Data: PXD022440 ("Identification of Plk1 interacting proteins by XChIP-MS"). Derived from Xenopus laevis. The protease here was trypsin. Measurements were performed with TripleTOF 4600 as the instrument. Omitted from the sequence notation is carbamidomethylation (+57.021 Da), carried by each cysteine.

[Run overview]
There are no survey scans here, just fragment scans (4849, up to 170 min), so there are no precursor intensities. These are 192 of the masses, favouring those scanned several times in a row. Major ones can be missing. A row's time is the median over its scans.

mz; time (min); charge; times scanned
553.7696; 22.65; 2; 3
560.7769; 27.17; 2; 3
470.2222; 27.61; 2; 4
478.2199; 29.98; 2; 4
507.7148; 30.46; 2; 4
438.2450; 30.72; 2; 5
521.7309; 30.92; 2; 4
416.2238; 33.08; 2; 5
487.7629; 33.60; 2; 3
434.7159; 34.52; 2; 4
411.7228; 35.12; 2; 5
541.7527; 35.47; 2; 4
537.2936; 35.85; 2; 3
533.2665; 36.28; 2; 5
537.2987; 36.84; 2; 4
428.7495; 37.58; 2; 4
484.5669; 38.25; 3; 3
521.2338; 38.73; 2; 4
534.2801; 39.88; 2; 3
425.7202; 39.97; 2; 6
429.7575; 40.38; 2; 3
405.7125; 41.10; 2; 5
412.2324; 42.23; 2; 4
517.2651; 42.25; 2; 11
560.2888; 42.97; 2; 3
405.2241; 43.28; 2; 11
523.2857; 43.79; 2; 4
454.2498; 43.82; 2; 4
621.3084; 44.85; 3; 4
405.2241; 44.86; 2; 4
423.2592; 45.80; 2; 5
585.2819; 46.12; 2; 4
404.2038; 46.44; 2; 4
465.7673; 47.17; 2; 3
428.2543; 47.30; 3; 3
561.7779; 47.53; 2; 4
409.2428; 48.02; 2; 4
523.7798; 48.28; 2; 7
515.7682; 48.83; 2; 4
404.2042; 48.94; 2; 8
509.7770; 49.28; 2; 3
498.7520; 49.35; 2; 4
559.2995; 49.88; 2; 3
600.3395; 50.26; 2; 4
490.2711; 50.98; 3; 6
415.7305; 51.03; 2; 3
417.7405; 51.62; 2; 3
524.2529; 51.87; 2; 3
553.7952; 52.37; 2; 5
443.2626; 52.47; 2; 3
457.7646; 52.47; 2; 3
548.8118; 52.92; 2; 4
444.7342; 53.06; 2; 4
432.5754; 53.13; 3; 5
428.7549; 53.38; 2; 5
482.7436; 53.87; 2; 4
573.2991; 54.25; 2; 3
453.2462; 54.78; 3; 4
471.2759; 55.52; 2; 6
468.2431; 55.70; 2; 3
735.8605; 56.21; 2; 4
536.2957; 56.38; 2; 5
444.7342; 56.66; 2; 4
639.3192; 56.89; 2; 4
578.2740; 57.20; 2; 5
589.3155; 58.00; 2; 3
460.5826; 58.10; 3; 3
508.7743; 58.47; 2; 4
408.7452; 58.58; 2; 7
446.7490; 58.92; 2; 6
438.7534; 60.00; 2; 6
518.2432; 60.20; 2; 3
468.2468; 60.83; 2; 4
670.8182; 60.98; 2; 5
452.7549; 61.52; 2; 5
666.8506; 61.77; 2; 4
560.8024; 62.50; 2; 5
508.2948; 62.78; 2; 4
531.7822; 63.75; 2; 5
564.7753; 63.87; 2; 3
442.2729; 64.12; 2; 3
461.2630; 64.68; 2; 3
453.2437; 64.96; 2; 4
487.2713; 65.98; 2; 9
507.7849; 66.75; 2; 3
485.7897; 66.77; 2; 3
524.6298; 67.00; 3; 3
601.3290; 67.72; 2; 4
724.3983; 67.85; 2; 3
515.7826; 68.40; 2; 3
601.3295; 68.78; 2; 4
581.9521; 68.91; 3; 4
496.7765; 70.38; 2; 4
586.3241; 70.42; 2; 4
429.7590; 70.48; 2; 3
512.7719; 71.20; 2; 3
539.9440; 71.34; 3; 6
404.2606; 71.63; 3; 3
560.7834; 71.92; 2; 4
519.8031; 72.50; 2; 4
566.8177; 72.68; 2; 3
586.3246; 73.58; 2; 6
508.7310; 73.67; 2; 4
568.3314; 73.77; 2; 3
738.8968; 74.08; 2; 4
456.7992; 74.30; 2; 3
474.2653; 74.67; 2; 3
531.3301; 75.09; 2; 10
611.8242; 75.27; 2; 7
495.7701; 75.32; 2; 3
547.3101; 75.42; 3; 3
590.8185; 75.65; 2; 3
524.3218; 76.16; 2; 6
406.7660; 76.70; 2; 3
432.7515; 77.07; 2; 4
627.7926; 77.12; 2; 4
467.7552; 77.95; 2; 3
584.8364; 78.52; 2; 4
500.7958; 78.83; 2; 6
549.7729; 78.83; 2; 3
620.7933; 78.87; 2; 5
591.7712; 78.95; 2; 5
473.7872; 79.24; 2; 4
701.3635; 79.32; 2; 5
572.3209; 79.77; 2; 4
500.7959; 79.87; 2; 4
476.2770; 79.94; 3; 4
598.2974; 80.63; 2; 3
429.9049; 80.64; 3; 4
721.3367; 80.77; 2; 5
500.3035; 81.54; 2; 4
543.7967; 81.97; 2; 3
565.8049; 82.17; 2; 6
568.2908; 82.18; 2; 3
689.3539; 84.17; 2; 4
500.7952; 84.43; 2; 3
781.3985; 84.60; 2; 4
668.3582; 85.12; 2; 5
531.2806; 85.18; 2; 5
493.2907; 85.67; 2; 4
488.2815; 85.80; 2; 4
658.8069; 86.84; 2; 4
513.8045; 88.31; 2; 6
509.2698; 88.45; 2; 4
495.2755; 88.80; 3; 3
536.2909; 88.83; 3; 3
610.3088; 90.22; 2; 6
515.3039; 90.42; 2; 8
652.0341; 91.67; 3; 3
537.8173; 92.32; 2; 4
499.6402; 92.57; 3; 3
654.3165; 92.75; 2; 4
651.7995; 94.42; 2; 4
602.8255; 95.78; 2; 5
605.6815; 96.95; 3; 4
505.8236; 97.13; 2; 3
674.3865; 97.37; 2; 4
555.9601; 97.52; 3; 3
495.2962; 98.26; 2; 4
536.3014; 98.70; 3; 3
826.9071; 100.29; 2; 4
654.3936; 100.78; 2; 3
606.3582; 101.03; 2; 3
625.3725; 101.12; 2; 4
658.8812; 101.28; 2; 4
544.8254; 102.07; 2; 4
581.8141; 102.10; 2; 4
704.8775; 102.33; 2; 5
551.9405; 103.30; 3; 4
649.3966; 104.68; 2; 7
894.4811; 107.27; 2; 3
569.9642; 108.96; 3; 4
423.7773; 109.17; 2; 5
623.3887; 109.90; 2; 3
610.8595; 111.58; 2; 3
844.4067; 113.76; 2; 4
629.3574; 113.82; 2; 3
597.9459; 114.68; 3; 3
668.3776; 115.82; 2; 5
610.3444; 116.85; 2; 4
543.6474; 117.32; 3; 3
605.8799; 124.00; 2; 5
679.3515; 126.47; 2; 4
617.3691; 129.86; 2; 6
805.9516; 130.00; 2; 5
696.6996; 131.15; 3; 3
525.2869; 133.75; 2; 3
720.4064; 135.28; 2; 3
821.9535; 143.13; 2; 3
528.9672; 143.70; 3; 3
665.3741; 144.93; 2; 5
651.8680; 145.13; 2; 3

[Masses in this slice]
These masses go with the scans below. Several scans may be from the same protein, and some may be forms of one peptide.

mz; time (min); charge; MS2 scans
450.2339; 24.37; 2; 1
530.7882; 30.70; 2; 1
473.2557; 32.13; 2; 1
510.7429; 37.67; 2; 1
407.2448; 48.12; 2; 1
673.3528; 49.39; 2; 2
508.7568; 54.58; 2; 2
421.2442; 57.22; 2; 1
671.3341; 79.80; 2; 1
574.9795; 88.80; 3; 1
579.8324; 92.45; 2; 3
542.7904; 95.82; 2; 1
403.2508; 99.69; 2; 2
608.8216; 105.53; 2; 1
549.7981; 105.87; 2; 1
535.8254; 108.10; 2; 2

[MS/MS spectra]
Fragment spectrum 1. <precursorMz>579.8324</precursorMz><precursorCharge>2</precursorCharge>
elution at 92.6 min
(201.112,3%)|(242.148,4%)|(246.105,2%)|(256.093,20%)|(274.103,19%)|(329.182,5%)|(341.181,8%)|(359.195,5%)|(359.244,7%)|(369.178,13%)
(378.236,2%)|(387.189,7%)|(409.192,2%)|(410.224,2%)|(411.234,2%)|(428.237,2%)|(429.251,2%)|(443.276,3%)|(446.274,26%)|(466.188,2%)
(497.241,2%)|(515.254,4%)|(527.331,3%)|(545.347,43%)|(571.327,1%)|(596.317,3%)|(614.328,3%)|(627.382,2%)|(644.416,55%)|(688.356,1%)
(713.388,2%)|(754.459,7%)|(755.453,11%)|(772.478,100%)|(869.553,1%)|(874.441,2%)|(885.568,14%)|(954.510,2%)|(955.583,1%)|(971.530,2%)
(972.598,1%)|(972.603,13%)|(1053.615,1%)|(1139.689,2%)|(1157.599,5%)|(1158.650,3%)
Candidate peptides: no peptide assigned

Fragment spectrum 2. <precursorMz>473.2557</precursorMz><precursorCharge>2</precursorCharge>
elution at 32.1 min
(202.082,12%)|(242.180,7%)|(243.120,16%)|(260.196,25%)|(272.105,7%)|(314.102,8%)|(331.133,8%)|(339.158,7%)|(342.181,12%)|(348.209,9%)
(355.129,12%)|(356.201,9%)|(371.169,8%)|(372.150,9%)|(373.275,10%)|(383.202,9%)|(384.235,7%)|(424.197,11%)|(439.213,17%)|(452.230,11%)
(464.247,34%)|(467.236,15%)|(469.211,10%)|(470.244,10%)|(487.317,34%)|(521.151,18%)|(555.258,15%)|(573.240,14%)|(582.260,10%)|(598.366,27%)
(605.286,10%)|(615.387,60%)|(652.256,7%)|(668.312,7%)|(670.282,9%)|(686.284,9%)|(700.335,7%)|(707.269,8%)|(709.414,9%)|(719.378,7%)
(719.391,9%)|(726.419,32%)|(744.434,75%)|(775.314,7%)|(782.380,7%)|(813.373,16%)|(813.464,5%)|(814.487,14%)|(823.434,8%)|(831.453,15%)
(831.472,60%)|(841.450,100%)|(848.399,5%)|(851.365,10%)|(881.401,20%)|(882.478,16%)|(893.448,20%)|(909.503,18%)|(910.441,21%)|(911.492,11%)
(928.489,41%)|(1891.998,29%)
Candidate peptides:
#1 NSEQNILK (confidence 0.99)
Source protein: Vitellogenin-A1 (LOC108714181, A0A1L8GLM1)
Fragment assignments: 260.20 (y_2) | 373.28 (y_3) | 487.32 (y_4) | 615.39 (y_5) | 744.43 (y_6) | 831.45 (y_7) | 202.08 (b_2) | 598.37 (y_5-NH3) | 726.42 (y_6-H2O) | 314.10 (b_3-NH3) | 668.31 (b_6-H2O) | 782.38 (b_7-NH3) | 464.25 (p-H2O 2+) | 372.15 (int EQN)

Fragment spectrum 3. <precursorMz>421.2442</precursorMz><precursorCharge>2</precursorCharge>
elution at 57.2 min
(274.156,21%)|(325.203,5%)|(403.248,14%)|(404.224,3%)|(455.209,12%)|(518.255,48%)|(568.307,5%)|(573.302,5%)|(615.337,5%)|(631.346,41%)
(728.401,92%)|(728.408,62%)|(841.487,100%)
Candidate peptides:
#1 IPLDEVR (confidence 0.98)
Source protein: Large ribosomal subunit protein mL38 (XELAEV_18044078mg, A0A974BXV8)
Fragment assignments: 518.26 (y_4) | 631.35 (y_5) | 728.40 (y_6) | 568.31 (b_5)

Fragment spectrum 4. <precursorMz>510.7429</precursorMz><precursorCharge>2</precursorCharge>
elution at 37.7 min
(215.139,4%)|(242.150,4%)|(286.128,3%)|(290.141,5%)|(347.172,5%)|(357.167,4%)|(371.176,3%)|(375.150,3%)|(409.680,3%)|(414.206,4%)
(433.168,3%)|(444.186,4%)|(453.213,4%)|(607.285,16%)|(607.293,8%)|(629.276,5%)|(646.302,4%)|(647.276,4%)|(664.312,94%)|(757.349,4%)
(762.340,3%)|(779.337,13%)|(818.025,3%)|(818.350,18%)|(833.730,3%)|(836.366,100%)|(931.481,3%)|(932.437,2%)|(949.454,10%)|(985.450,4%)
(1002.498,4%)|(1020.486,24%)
Candidate peptides:
#1 ALGDGPGYDR (confidence 0.99)
Source protein: Acyl-coenzyme A thioesterase 13 (acot13.S, A9ULW5)
Fragment assignments: 290.14 (y_2) | 453.21 (y_3) | 607.29 (y_5) | 664.31 (y_6) | 779.34 (y_7) | 836.37 (y_8) | 949.45 (y_9) | 242.15 (b_3) | 414.21 (b_5) | 646.30 (y_6-H2O) | 647.28 (y_6-NH3) | 818.35 (y_8-H2O) | 409.68 (y_8-H2O 2+) | 1020.49 (p)

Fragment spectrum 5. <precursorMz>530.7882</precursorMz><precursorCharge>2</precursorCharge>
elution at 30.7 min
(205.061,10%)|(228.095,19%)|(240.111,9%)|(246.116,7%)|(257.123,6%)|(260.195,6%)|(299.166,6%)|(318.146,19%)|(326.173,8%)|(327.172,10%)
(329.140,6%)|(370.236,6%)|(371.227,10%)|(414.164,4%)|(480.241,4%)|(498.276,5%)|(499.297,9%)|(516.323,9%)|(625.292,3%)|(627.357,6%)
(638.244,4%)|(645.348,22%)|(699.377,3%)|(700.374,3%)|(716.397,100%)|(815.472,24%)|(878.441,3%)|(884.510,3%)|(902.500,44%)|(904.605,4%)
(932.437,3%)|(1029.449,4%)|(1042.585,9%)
Candidate peptides:
#1 SASVAEQQLK (confidence 0.99)
Source protein: a variant or close relative of Protein disulfide-isomerase A5 (pdia5.L, Q6DF81)
Fragment assignments: 260.20 (y_2) | 516.32 (y_4) | 645.35 (y_5) | 716.40 (y_6) | 815.47 (y_7) | 902.50 (y_8) | 371.23 (y_3-NH3) | 499.30 (y_4-NH3) | 627.36 (y_5-H2O) | 699.38 (y_6-NH3) | 228.10 (b_3-H2O) | 327.17 (b_4-H2O)

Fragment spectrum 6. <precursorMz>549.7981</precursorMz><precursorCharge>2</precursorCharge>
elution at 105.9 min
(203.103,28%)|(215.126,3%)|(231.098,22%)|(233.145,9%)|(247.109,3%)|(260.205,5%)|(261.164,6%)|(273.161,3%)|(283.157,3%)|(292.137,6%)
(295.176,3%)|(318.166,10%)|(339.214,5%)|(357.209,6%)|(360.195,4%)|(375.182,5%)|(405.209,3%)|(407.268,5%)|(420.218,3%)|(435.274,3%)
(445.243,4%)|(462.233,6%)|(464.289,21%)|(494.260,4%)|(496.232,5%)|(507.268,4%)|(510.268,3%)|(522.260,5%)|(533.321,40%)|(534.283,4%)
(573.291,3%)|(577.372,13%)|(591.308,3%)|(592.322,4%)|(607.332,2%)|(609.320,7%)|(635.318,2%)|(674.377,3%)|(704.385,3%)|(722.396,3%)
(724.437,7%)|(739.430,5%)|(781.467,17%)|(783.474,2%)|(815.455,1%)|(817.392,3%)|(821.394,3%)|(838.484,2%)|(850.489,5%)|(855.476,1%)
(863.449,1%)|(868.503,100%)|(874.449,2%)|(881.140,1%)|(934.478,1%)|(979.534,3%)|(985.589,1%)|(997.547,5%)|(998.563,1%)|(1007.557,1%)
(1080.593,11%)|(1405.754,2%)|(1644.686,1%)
Candidate peptides:
#1 TESGFIGFIK (confidence 0.99)
Source protein: Protein disulfide-isomerase A5 (pdia5.L, Q6DF81)
Fragment assignments: 407.27 (y_3) | 464.29 (y_4) | 577.37 (y_5) | 724.44 (y_6) | 781.47 (y_7) | 868.50 (y_8) | 997.55 (y_9) | 231.10 (b_2) | 635.32 (b_6) | 850.49 (y_8-H2O) | 979.53 (y_9-H2O) | 821.39 (b_8-H2O) | 934.48 (b_9-H2O) | 203.10 (a_2) | 261.16 (int FI)

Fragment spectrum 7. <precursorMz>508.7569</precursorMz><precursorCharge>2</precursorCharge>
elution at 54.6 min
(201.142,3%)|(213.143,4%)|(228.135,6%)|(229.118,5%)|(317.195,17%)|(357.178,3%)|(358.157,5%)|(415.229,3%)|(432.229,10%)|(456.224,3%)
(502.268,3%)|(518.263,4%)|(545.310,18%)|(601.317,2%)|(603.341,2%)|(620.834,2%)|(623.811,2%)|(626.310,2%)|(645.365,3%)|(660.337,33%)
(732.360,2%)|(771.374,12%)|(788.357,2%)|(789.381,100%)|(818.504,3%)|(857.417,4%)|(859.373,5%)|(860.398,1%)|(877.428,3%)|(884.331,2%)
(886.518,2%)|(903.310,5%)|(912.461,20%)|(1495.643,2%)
Candidate peptides:
#1 NIEDLDAAR (confidence 0.99)
Source protein: Vitellogenin-A1 (LOC108714181, A0A1L8GLM1)
Fragment assignments: 317.20 (y_3) | 432.23 (y_4) | 545.31 (y_5) | 660.34 (y_6) | 789.38 (y_7) | 228.14 (b_2) | 357.18 (b_3) | 771.37 (y_7-H2O) | 229.12 (int DL)

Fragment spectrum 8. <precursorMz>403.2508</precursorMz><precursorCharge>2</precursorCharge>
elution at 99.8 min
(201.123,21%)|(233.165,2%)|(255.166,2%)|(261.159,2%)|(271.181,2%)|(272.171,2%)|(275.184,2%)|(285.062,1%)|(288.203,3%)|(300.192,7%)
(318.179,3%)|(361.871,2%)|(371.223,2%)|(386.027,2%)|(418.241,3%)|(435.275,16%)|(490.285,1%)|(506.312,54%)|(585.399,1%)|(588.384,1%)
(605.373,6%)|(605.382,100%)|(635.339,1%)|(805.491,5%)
Candidate peptides:
#1 SLVAFLR (confidence 0.98)
Source protein: Protein disulfide-isomerase A5 (pdia5.L, Q6DF81)
Fragment assignments: 288.20 (y_2) | 435.28 (y_3) | 506.31 (y_4) | 605.37 (y_5) | 201.12 (b_2) | 300.19 (b_3) | 371.22 (b_4) | 271.18 (y_2-NH3) | 418.24 (y_3-NH3) | 805.49 (p) | 233.17 (int FL-CO) | 261.16 (int FL) | 318.18 (int VAF)

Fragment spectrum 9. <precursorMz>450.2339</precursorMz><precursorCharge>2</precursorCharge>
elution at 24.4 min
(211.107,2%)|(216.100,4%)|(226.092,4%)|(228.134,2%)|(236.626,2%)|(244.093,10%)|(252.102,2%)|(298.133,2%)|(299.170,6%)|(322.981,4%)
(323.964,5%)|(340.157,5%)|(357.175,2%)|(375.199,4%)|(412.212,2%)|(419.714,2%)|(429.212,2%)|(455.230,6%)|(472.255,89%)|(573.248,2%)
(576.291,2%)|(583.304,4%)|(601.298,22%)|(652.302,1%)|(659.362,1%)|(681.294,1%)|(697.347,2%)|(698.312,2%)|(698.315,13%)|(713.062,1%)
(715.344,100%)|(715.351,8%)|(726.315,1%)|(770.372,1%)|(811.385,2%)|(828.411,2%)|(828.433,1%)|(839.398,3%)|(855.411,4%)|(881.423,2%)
Candidate peptides:
#1 ALNEPAER (confidence 0.99)
Source protein: Vitellogenin-A1 (LOC108714181, A0A1L8GLM1)
Fragment assignments: 375.20 (y_3) | 472.26 (y_4) | 236.63 (y_4 2+) | 601.30 (y_5) | 715.34 (y_6) | 828.41 (y_7) | 299.17 (b_3) | 455.23 (y_4-NH3) | 698.31 (y_6-NH3) | 811.39 (y_7-NH3) | 216.10 (int NE-CO) | 228.13 (int LN) | 244.09 (int NE) | 357.18 (int LNE)

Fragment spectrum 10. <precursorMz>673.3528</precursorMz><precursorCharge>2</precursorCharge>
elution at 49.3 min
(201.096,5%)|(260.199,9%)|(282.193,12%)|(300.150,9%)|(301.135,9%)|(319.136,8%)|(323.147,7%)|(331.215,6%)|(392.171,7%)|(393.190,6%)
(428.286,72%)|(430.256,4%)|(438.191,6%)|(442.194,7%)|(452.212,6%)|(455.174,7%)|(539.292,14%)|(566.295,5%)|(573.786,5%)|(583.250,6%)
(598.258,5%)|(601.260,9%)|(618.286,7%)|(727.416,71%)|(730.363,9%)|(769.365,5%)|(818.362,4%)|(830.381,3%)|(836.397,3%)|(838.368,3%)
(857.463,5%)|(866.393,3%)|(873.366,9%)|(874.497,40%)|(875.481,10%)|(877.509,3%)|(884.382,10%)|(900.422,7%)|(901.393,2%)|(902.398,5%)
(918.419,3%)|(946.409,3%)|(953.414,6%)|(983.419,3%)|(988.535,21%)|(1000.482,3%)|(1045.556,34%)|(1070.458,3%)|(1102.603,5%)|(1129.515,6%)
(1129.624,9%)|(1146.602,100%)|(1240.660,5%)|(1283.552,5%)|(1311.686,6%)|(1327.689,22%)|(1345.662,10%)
Candidate peptides:
#1 AQTGNFGNQPALK (confidence 0.99)
Source protein: Vitellogenin-A1 (LOC108714181, A0A1L8GLM1)
Fragment assignments: 260.20 (y_2) | 428.29 (y_4) | 727.42 (y_7) | 874.50 (y_8) | 988.54 (y_9) | 1045.56 (y_10) | 1146.60 (y_11) | 918.42 (b_9) | 857.46 (y_8-NH3) | 901.39 (b_9-NH3)

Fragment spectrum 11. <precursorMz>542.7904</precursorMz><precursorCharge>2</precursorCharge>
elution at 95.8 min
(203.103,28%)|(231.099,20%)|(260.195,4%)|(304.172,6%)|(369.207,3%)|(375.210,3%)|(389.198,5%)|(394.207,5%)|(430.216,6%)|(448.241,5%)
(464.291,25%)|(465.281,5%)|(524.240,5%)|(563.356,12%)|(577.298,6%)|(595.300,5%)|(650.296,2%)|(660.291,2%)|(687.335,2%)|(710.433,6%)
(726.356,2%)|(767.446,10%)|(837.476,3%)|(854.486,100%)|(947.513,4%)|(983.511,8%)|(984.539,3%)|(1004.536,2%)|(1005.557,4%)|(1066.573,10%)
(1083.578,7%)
Candidate peptides:
#1 TESGFVGFIK (confidence 0.99)
Source protein: a variant or close relative of Protein disulfide-isomerase A5 (pdia5.L, Q6DF81)
Fragment assignments: 260.20 (y_2) | 464.29 (y_4) | 563.36 (y_5) | 710.43 (y_6) | 767.45 (y_7) | 854.49 (y_8) | 983.51 (y_9) | 231.10 (b_2) | 660.29 (b_7-H2O) | 203.10 (a_2)

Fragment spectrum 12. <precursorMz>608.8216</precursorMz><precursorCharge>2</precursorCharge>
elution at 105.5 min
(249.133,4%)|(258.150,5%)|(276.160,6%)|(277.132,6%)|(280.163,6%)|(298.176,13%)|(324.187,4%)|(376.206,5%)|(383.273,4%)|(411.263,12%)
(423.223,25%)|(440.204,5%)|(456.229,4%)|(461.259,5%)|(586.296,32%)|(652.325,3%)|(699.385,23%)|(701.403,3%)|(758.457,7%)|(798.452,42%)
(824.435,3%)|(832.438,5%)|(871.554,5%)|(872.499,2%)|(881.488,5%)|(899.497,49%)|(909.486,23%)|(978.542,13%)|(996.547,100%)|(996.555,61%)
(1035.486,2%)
Candidate peptides:
#1 GYPTVLYFEK (confidence 0.99)
Source protein: Protein disulfide-isomerase A5 (pdia5.L, Q6DF81)
Fragment assignments: 276.16 (y_2) | 423.22 (y_3) | 586.30 (y_4) | 699.39 (y_5) | 798.45 (y_6) | 899.50 (y_7) | 996.55 (y_8) | 258.15 (y_2-H2O) | 881.49 (y_7-H2O) | 978.54 (y_8-H2O) | 411.26 (int PTVL)

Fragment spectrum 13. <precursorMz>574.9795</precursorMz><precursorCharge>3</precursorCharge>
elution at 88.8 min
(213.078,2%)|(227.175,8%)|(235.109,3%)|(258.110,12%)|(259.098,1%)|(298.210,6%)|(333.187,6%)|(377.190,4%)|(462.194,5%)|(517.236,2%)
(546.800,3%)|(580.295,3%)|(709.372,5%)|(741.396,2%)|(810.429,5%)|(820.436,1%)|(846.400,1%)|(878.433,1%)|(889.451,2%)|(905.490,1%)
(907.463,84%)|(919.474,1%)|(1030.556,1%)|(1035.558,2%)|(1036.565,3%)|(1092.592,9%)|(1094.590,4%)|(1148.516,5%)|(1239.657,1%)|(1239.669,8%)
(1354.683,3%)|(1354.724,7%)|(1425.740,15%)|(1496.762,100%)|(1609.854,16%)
Candidate peptides:
#1 IIAADFGKPTEIYER (confidence 0.99)
Source protein: Very-long-chain 3-oxoacyl-CoA reductase-A (hsd17b12-a, Q5XG41) (or a close relative)
Fragment assignments: 709.37 (y_5) | 907.46 (y_7) | 1035.56 (y_8) | 1092.59 (y_9) | 546.80 (y_9 2+) | 1239.66 (y_10) | 1354.68 (y_11) | 1425.74 (y_12) | 1496.76 (y_13) | 1609.85 (y_14) | 227.18 (b_2) | 298.21 (b_3) | 889.45 (y_7-H2O) | 1239.67 (b_12-NH3) | 258.11 (int AAD)

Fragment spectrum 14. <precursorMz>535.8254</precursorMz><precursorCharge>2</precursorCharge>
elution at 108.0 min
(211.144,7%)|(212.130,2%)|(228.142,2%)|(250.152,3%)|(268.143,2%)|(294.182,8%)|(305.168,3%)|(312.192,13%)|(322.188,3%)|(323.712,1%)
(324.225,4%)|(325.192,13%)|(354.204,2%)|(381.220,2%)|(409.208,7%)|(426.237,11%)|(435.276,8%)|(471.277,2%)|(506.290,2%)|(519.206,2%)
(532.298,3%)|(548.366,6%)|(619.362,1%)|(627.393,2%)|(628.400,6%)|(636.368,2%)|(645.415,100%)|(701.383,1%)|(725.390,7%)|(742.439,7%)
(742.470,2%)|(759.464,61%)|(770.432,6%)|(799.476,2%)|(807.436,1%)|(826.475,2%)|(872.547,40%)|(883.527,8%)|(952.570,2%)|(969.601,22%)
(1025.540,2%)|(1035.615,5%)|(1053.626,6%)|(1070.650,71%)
Candidate peptides:
#1 TPLNPILFR (confidence 0.99)
Source protein: Dolichyl-diphosphooligosaccharide--protein glycosyltransferase 48 kDa subunit (ddost, Q6GNR9)
Fragment assignments: 322.19 (y_2) | 435.28 (y_3) | 548.37 (y_4) | 645.42 (y_5) | 759.46 (y_6) | 872.55 (y_7) | 969.60 (y_8) | 312.19 (b_3) | 426.24 (b_4) | 636.37 (b_6) | 305.17 (y_2-NH3) | 628.40 (y_5-NH3) | 742.44 (y_6-NH3) | 952.57 (y_8-NH3) | 294.18 (b_3-H2O) | 409.21 (b_4-NH3) | 619.36 (b_6-NH3) | 1070.65 (p) | 325.19 (int PLN)

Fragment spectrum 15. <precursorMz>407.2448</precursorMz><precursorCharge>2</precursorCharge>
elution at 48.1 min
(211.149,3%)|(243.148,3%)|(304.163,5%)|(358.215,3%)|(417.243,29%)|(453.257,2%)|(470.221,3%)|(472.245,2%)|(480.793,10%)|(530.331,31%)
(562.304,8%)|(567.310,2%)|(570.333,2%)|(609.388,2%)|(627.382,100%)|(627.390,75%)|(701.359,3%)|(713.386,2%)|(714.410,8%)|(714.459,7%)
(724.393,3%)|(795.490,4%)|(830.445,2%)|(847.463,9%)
Candidate peptides:
#1 VSPLIER (confidence 0.99)
Source protein: Protein disulfide-isomerase A5 (pdia5.L, Q6DF81)
Fragment assignments: 304.16 (y_2) | 417.24 (y_3) | 530.33 (y_4) | 627.38 (y_5) | 714.41 (y_6)

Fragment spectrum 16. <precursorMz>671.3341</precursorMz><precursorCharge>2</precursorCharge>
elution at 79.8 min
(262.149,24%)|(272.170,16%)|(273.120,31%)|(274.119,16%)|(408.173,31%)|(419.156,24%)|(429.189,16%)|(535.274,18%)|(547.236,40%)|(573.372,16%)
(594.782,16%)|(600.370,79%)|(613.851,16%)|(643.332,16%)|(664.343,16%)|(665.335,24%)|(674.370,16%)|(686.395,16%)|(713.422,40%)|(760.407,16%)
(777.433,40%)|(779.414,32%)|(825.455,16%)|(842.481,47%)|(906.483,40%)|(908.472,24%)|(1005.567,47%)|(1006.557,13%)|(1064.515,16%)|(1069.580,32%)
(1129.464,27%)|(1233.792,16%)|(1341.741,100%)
Candidate peptides:
#1 TGNYELAM(+15.99)ALSR (confidence 0.90)
Source protein: Dolichyl-diphosphooligosaccharide--protein glycosyltransferase 48 kDa subunit (ddost, Q6GNR9)
Fragment assignments: 262.15 (y_2) | 664.34 (y_6) | 777.43 (y_7) | 906.48 (y_8) | 535.27 (y_9 2+) | 273.12 (b_3) | 760.41 (y_7-NH3) | 842.48 (y_8-CH4SO) | 419.16 (b_4-NH3)

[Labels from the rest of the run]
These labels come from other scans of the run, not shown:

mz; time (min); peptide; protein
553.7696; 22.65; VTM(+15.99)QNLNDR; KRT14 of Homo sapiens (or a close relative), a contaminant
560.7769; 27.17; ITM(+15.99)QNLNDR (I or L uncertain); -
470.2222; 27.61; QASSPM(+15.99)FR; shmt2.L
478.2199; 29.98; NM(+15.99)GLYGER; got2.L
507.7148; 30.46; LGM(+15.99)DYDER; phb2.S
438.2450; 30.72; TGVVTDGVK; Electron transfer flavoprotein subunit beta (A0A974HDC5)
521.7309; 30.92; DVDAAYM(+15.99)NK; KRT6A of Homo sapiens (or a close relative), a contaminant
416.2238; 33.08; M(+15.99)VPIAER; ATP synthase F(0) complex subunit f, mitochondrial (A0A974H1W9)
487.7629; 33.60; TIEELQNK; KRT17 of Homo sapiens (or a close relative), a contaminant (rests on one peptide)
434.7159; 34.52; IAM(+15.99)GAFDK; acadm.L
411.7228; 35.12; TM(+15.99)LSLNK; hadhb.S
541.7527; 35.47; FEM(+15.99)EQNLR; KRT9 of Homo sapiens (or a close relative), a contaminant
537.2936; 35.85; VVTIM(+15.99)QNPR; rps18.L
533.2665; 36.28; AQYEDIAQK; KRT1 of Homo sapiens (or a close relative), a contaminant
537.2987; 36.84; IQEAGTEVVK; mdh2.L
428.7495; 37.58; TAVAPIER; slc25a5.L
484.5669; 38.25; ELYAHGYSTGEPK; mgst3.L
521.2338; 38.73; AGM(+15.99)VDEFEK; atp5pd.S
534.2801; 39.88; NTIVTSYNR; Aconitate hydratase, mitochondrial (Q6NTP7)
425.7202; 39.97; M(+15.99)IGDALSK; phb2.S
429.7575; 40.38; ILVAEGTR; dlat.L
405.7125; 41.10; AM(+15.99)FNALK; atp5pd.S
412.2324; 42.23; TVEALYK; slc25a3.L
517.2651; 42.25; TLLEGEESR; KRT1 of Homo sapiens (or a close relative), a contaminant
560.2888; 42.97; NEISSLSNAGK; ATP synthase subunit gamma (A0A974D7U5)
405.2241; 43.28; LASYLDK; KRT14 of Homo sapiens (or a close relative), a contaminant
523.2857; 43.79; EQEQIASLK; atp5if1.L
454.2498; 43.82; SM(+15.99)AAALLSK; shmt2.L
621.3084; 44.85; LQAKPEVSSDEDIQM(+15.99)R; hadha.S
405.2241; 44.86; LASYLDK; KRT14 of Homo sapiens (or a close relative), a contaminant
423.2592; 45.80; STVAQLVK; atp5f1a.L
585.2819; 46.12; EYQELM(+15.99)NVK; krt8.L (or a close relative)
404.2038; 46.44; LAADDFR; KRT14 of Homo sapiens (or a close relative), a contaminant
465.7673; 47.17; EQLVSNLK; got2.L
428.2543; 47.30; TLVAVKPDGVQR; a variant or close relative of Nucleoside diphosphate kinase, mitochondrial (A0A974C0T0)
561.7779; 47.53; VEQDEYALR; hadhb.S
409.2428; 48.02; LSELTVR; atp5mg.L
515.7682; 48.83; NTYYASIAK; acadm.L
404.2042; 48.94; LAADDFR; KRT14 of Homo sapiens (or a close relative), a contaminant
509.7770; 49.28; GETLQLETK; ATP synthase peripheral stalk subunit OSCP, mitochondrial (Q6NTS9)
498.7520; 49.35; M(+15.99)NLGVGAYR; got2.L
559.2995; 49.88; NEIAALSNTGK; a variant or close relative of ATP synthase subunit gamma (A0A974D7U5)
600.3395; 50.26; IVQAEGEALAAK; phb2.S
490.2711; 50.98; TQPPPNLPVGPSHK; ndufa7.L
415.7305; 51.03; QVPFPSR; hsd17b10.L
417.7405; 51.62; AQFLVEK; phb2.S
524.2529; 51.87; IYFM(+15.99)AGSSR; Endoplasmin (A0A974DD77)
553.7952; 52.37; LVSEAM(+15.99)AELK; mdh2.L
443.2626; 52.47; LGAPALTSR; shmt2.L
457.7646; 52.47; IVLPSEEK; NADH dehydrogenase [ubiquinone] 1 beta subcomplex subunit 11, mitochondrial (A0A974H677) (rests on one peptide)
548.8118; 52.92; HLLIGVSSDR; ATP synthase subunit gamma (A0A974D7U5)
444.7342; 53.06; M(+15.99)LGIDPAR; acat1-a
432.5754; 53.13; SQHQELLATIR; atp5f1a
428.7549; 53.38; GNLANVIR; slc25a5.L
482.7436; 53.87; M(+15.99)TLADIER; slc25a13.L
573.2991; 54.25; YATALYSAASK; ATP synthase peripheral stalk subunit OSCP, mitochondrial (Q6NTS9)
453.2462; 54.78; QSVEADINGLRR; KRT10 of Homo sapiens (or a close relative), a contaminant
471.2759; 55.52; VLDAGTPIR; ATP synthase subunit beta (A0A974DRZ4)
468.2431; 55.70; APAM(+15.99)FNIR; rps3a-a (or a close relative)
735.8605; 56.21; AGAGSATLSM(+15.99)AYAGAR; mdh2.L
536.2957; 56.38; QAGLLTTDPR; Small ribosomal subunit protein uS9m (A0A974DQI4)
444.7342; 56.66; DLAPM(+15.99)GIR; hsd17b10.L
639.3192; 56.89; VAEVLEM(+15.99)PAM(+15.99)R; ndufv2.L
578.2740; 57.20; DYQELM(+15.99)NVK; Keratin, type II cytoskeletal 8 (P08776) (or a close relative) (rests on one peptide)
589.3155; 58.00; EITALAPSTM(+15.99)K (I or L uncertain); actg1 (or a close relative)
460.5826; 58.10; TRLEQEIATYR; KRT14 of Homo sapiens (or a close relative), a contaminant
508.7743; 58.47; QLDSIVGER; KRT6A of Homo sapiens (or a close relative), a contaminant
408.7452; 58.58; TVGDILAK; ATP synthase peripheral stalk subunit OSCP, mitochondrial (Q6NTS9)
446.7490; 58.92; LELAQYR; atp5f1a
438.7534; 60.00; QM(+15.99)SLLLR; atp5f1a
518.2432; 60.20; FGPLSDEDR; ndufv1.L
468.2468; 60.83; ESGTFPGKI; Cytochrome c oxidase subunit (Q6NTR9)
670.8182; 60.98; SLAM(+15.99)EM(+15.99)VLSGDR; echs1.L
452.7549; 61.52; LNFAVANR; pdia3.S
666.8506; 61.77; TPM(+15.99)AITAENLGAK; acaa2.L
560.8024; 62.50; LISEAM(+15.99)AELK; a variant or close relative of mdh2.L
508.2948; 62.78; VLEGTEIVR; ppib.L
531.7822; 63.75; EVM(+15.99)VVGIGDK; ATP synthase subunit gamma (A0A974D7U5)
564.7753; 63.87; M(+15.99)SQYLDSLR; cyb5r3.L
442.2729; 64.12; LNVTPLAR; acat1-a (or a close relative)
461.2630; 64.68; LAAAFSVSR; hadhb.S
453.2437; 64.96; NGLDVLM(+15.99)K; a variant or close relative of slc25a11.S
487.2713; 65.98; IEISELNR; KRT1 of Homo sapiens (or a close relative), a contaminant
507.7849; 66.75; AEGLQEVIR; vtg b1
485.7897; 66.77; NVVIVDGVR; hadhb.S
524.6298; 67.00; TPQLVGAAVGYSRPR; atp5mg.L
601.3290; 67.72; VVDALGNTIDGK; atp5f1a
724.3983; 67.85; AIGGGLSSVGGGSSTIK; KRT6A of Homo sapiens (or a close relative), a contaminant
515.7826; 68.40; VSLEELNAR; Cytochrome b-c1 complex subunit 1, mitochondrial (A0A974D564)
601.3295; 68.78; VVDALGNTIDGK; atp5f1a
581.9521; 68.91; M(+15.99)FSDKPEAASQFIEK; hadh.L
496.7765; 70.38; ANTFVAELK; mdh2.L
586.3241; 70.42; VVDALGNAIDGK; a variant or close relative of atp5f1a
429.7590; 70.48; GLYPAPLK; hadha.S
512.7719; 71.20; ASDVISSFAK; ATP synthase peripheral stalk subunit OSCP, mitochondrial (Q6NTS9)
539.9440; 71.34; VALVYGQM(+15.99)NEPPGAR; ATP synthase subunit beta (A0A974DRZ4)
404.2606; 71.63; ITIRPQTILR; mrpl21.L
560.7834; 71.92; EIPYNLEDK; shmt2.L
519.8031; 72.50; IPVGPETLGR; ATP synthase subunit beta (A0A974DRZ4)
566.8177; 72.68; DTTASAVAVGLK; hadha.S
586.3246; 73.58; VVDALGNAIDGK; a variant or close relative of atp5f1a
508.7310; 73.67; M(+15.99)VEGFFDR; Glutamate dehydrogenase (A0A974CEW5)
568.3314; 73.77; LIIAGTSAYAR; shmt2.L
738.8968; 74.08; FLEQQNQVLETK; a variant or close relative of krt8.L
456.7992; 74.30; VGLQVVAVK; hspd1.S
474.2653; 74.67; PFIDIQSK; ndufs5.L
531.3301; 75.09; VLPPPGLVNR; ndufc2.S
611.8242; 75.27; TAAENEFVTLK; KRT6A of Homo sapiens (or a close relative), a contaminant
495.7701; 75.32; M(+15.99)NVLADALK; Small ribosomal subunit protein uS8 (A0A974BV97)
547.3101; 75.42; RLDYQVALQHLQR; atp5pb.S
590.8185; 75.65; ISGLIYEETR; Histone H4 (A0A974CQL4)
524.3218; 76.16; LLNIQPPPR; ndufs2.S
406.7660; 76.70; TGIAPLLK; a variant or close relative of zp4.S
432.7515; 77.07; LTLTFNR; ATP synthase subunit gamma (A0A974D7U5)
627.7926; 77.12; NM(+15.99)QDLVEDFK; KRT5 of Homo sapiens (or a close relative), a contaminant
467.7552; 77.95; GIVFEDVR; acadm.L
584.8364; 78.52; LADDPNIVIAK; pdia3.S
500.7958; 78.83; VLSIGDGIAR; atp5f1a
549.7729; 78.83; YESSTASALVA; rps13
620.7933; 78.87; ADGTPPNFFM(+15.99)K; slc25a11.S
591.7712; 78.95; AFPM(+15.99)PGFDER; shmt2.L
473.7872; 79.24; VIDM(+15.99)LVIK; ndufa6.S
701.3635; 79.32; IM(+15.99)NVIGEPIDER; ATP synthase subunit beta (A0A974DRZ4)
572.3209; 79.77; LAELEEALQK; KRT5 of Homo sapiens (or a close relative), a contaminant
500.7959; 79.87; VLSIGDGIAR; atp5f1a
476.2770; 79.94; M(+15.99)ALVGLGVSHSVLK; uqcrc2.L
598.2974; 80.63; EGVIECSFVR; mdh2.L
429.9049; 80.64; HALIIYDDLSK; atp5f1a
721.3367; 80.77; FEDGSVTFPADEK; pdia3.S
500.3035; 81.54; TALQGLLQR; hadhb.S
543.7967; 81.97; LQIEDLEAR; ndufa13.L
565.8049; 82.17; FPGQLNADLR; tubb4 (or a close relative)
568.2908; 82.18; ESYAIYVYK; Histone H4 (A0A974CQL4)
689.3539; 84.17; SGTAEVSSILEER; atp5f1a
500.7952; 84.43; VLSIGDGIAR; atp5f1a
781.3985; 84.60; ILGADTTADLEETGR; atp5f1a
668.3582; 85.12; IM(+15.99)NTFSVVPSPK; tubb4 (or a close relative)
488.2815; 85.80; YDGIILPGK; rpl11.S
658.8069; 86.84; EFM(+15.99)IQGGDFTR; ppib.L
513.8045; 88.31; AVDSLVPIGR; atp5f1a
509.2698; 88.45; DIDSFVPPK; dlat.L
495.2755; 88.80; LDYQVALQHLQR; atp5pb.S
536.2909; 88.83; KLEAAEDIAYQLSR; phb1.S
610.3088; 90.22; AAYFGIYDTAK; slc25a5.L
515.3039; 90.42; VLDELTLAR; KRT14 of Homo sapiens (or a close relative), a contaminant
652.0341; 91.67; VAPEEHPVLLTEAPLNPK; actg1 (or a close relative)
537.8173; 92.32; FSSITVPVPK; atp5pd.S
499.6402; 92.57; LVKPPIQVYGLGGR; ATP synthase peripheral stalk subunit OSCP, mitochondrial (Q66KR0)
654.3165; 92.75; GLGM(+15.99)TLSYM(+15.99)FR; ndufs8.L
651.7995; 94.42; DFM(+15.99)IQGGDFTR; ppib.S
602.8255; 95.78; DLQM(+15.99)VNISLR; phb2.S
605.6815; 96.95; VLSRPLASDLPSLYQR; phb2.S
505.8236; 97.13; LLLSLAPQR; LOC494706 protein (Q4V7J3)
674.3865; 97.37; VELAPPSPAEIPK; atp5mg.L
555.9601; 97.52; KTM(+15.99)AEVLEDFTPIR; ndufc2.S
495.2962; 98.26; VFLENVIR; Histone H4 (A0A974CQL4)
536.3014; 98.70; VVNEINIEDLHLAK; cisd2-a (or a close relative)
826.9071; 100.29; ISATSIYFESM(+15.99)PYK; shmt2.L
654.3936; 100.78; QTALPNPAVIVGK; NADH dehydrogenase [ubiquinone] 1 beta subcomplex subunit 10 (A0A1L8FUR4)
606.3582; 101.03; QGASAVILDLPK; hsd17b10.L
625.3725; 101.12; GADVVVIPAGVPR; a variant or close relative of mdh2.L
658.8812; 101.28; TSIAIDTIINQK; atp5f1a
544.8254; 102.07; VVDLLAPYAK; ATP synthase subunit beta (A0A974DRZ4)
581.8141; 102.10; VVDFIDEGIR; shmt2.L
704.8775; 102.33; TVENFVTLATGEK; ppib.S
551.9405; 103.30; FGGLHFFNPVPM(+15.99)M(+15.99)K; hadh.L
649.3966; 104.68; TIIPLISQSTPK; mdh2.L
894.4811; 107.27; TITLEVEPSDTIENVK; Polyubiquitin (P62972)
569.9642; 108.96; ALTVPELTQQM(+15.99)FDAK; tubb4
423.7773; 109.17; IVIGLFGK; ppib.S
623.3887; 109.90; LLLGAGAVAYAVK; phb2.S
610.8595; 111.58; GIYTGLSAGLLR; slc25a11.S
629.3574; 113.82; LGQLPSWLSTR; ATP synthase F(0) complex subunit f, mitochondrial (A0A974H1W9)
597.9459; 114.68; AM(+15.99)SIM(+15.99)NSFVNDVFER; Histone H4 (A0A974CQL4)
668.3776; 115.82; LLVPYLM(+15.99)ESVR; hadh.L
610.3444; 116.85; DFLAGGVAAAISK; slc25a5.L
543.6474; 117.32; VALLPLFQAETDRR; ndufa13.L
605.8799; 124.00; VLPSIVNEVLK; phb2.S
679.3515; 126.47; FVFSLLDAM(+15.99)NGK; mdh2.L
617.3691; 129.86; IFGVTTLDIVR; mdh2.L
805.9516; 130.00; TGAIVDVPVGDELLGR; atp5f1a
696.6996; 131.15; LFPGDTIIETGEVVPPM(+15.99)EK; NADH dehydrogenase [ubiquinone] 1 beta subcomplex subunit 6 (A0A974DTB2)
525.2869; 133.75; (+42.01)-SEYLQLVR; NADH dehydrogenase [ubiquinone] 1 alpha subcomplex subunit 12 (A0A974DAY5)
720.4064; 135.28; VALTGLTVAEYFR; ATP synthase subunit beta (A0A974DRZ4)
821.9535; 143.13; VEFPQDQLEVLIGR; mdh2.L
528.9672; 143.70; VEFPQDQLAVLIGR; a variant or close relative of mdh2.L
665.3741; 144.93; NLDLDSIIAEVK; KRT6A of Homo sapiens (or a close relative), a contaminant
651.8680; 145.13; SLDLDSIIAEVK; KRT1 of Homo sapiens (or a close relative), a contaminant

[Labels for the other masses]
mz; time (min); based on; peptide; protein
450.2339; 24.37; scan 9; ALNEPAER; Vitellogenin-A1 (A0A1L8GLM1)
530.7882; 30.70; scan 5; SASVAEQQLK; a variant or close relative of pdia5.L
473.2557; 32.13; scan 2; NSEQNILK; Vitellogenin-A1 (A0A1L8GLM1)
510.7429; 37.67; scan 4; ALGDGPGYDR; acot13.S
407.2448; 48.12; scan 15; VSPLIER; pdia5.L
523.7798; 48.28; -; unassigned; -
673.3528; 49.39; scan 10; AQTGNFGNQPALK; Vitellogenin-A1 (A0A1L8GLM1)
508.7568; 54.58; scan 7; NIEDLDAAR; Vitellogenin-A1 (A0A1L8GLM1)
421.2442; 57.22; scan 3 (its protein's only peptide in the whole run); IPLDEVR; Large ribosomal subunit protein mL38 (A0A974BXV8) (rests on one peptide)
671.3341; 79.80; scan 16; TGNYELAM(+15.99)ALSR; ddost
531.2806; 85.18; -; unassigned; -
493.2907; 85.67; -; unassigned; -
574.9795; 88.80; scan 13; IIAADFGKPTEIYER; hsd17b12-a (or a close relative)
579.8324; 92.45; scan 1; unassigned; -
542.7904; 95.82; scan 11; TESGFVGFIK; a variant or close relative of pdia5.L
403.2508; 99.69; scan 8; SLVAFLR; pdia5.L
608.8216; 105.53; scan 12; GYPTVLYFEK; pdia5.L
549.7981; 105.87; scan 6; TESGFIGFIK; pdia5.L
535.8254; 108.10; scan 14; TPLNPILFR; ddost
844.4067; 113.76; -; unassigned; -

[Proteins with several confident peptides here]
- Scans 2, 7, 9 and 10: 4 peptides of Vitellogenin-A1 (LOC108714181, A0A1L8GLM1). These scans cover residues 756-763, 921-929, 937-944 and 1425-1437 of its 1816 residues.
- Scans 5, 6, 8, 11, 12 and 15: 6 peptides of Protein disulfide-isomerase A5 (pdia5.L, Q6DF81) or of its close relatives.
- Scans 14 and 16: 2 peptides of Dolichyl-diphosphooligosaccharide--protein glycosyltransferase 48 kDa subunit (ddost, Q6GNR9). These scans cover residues 172-180 and 268-279 of its 438 residues.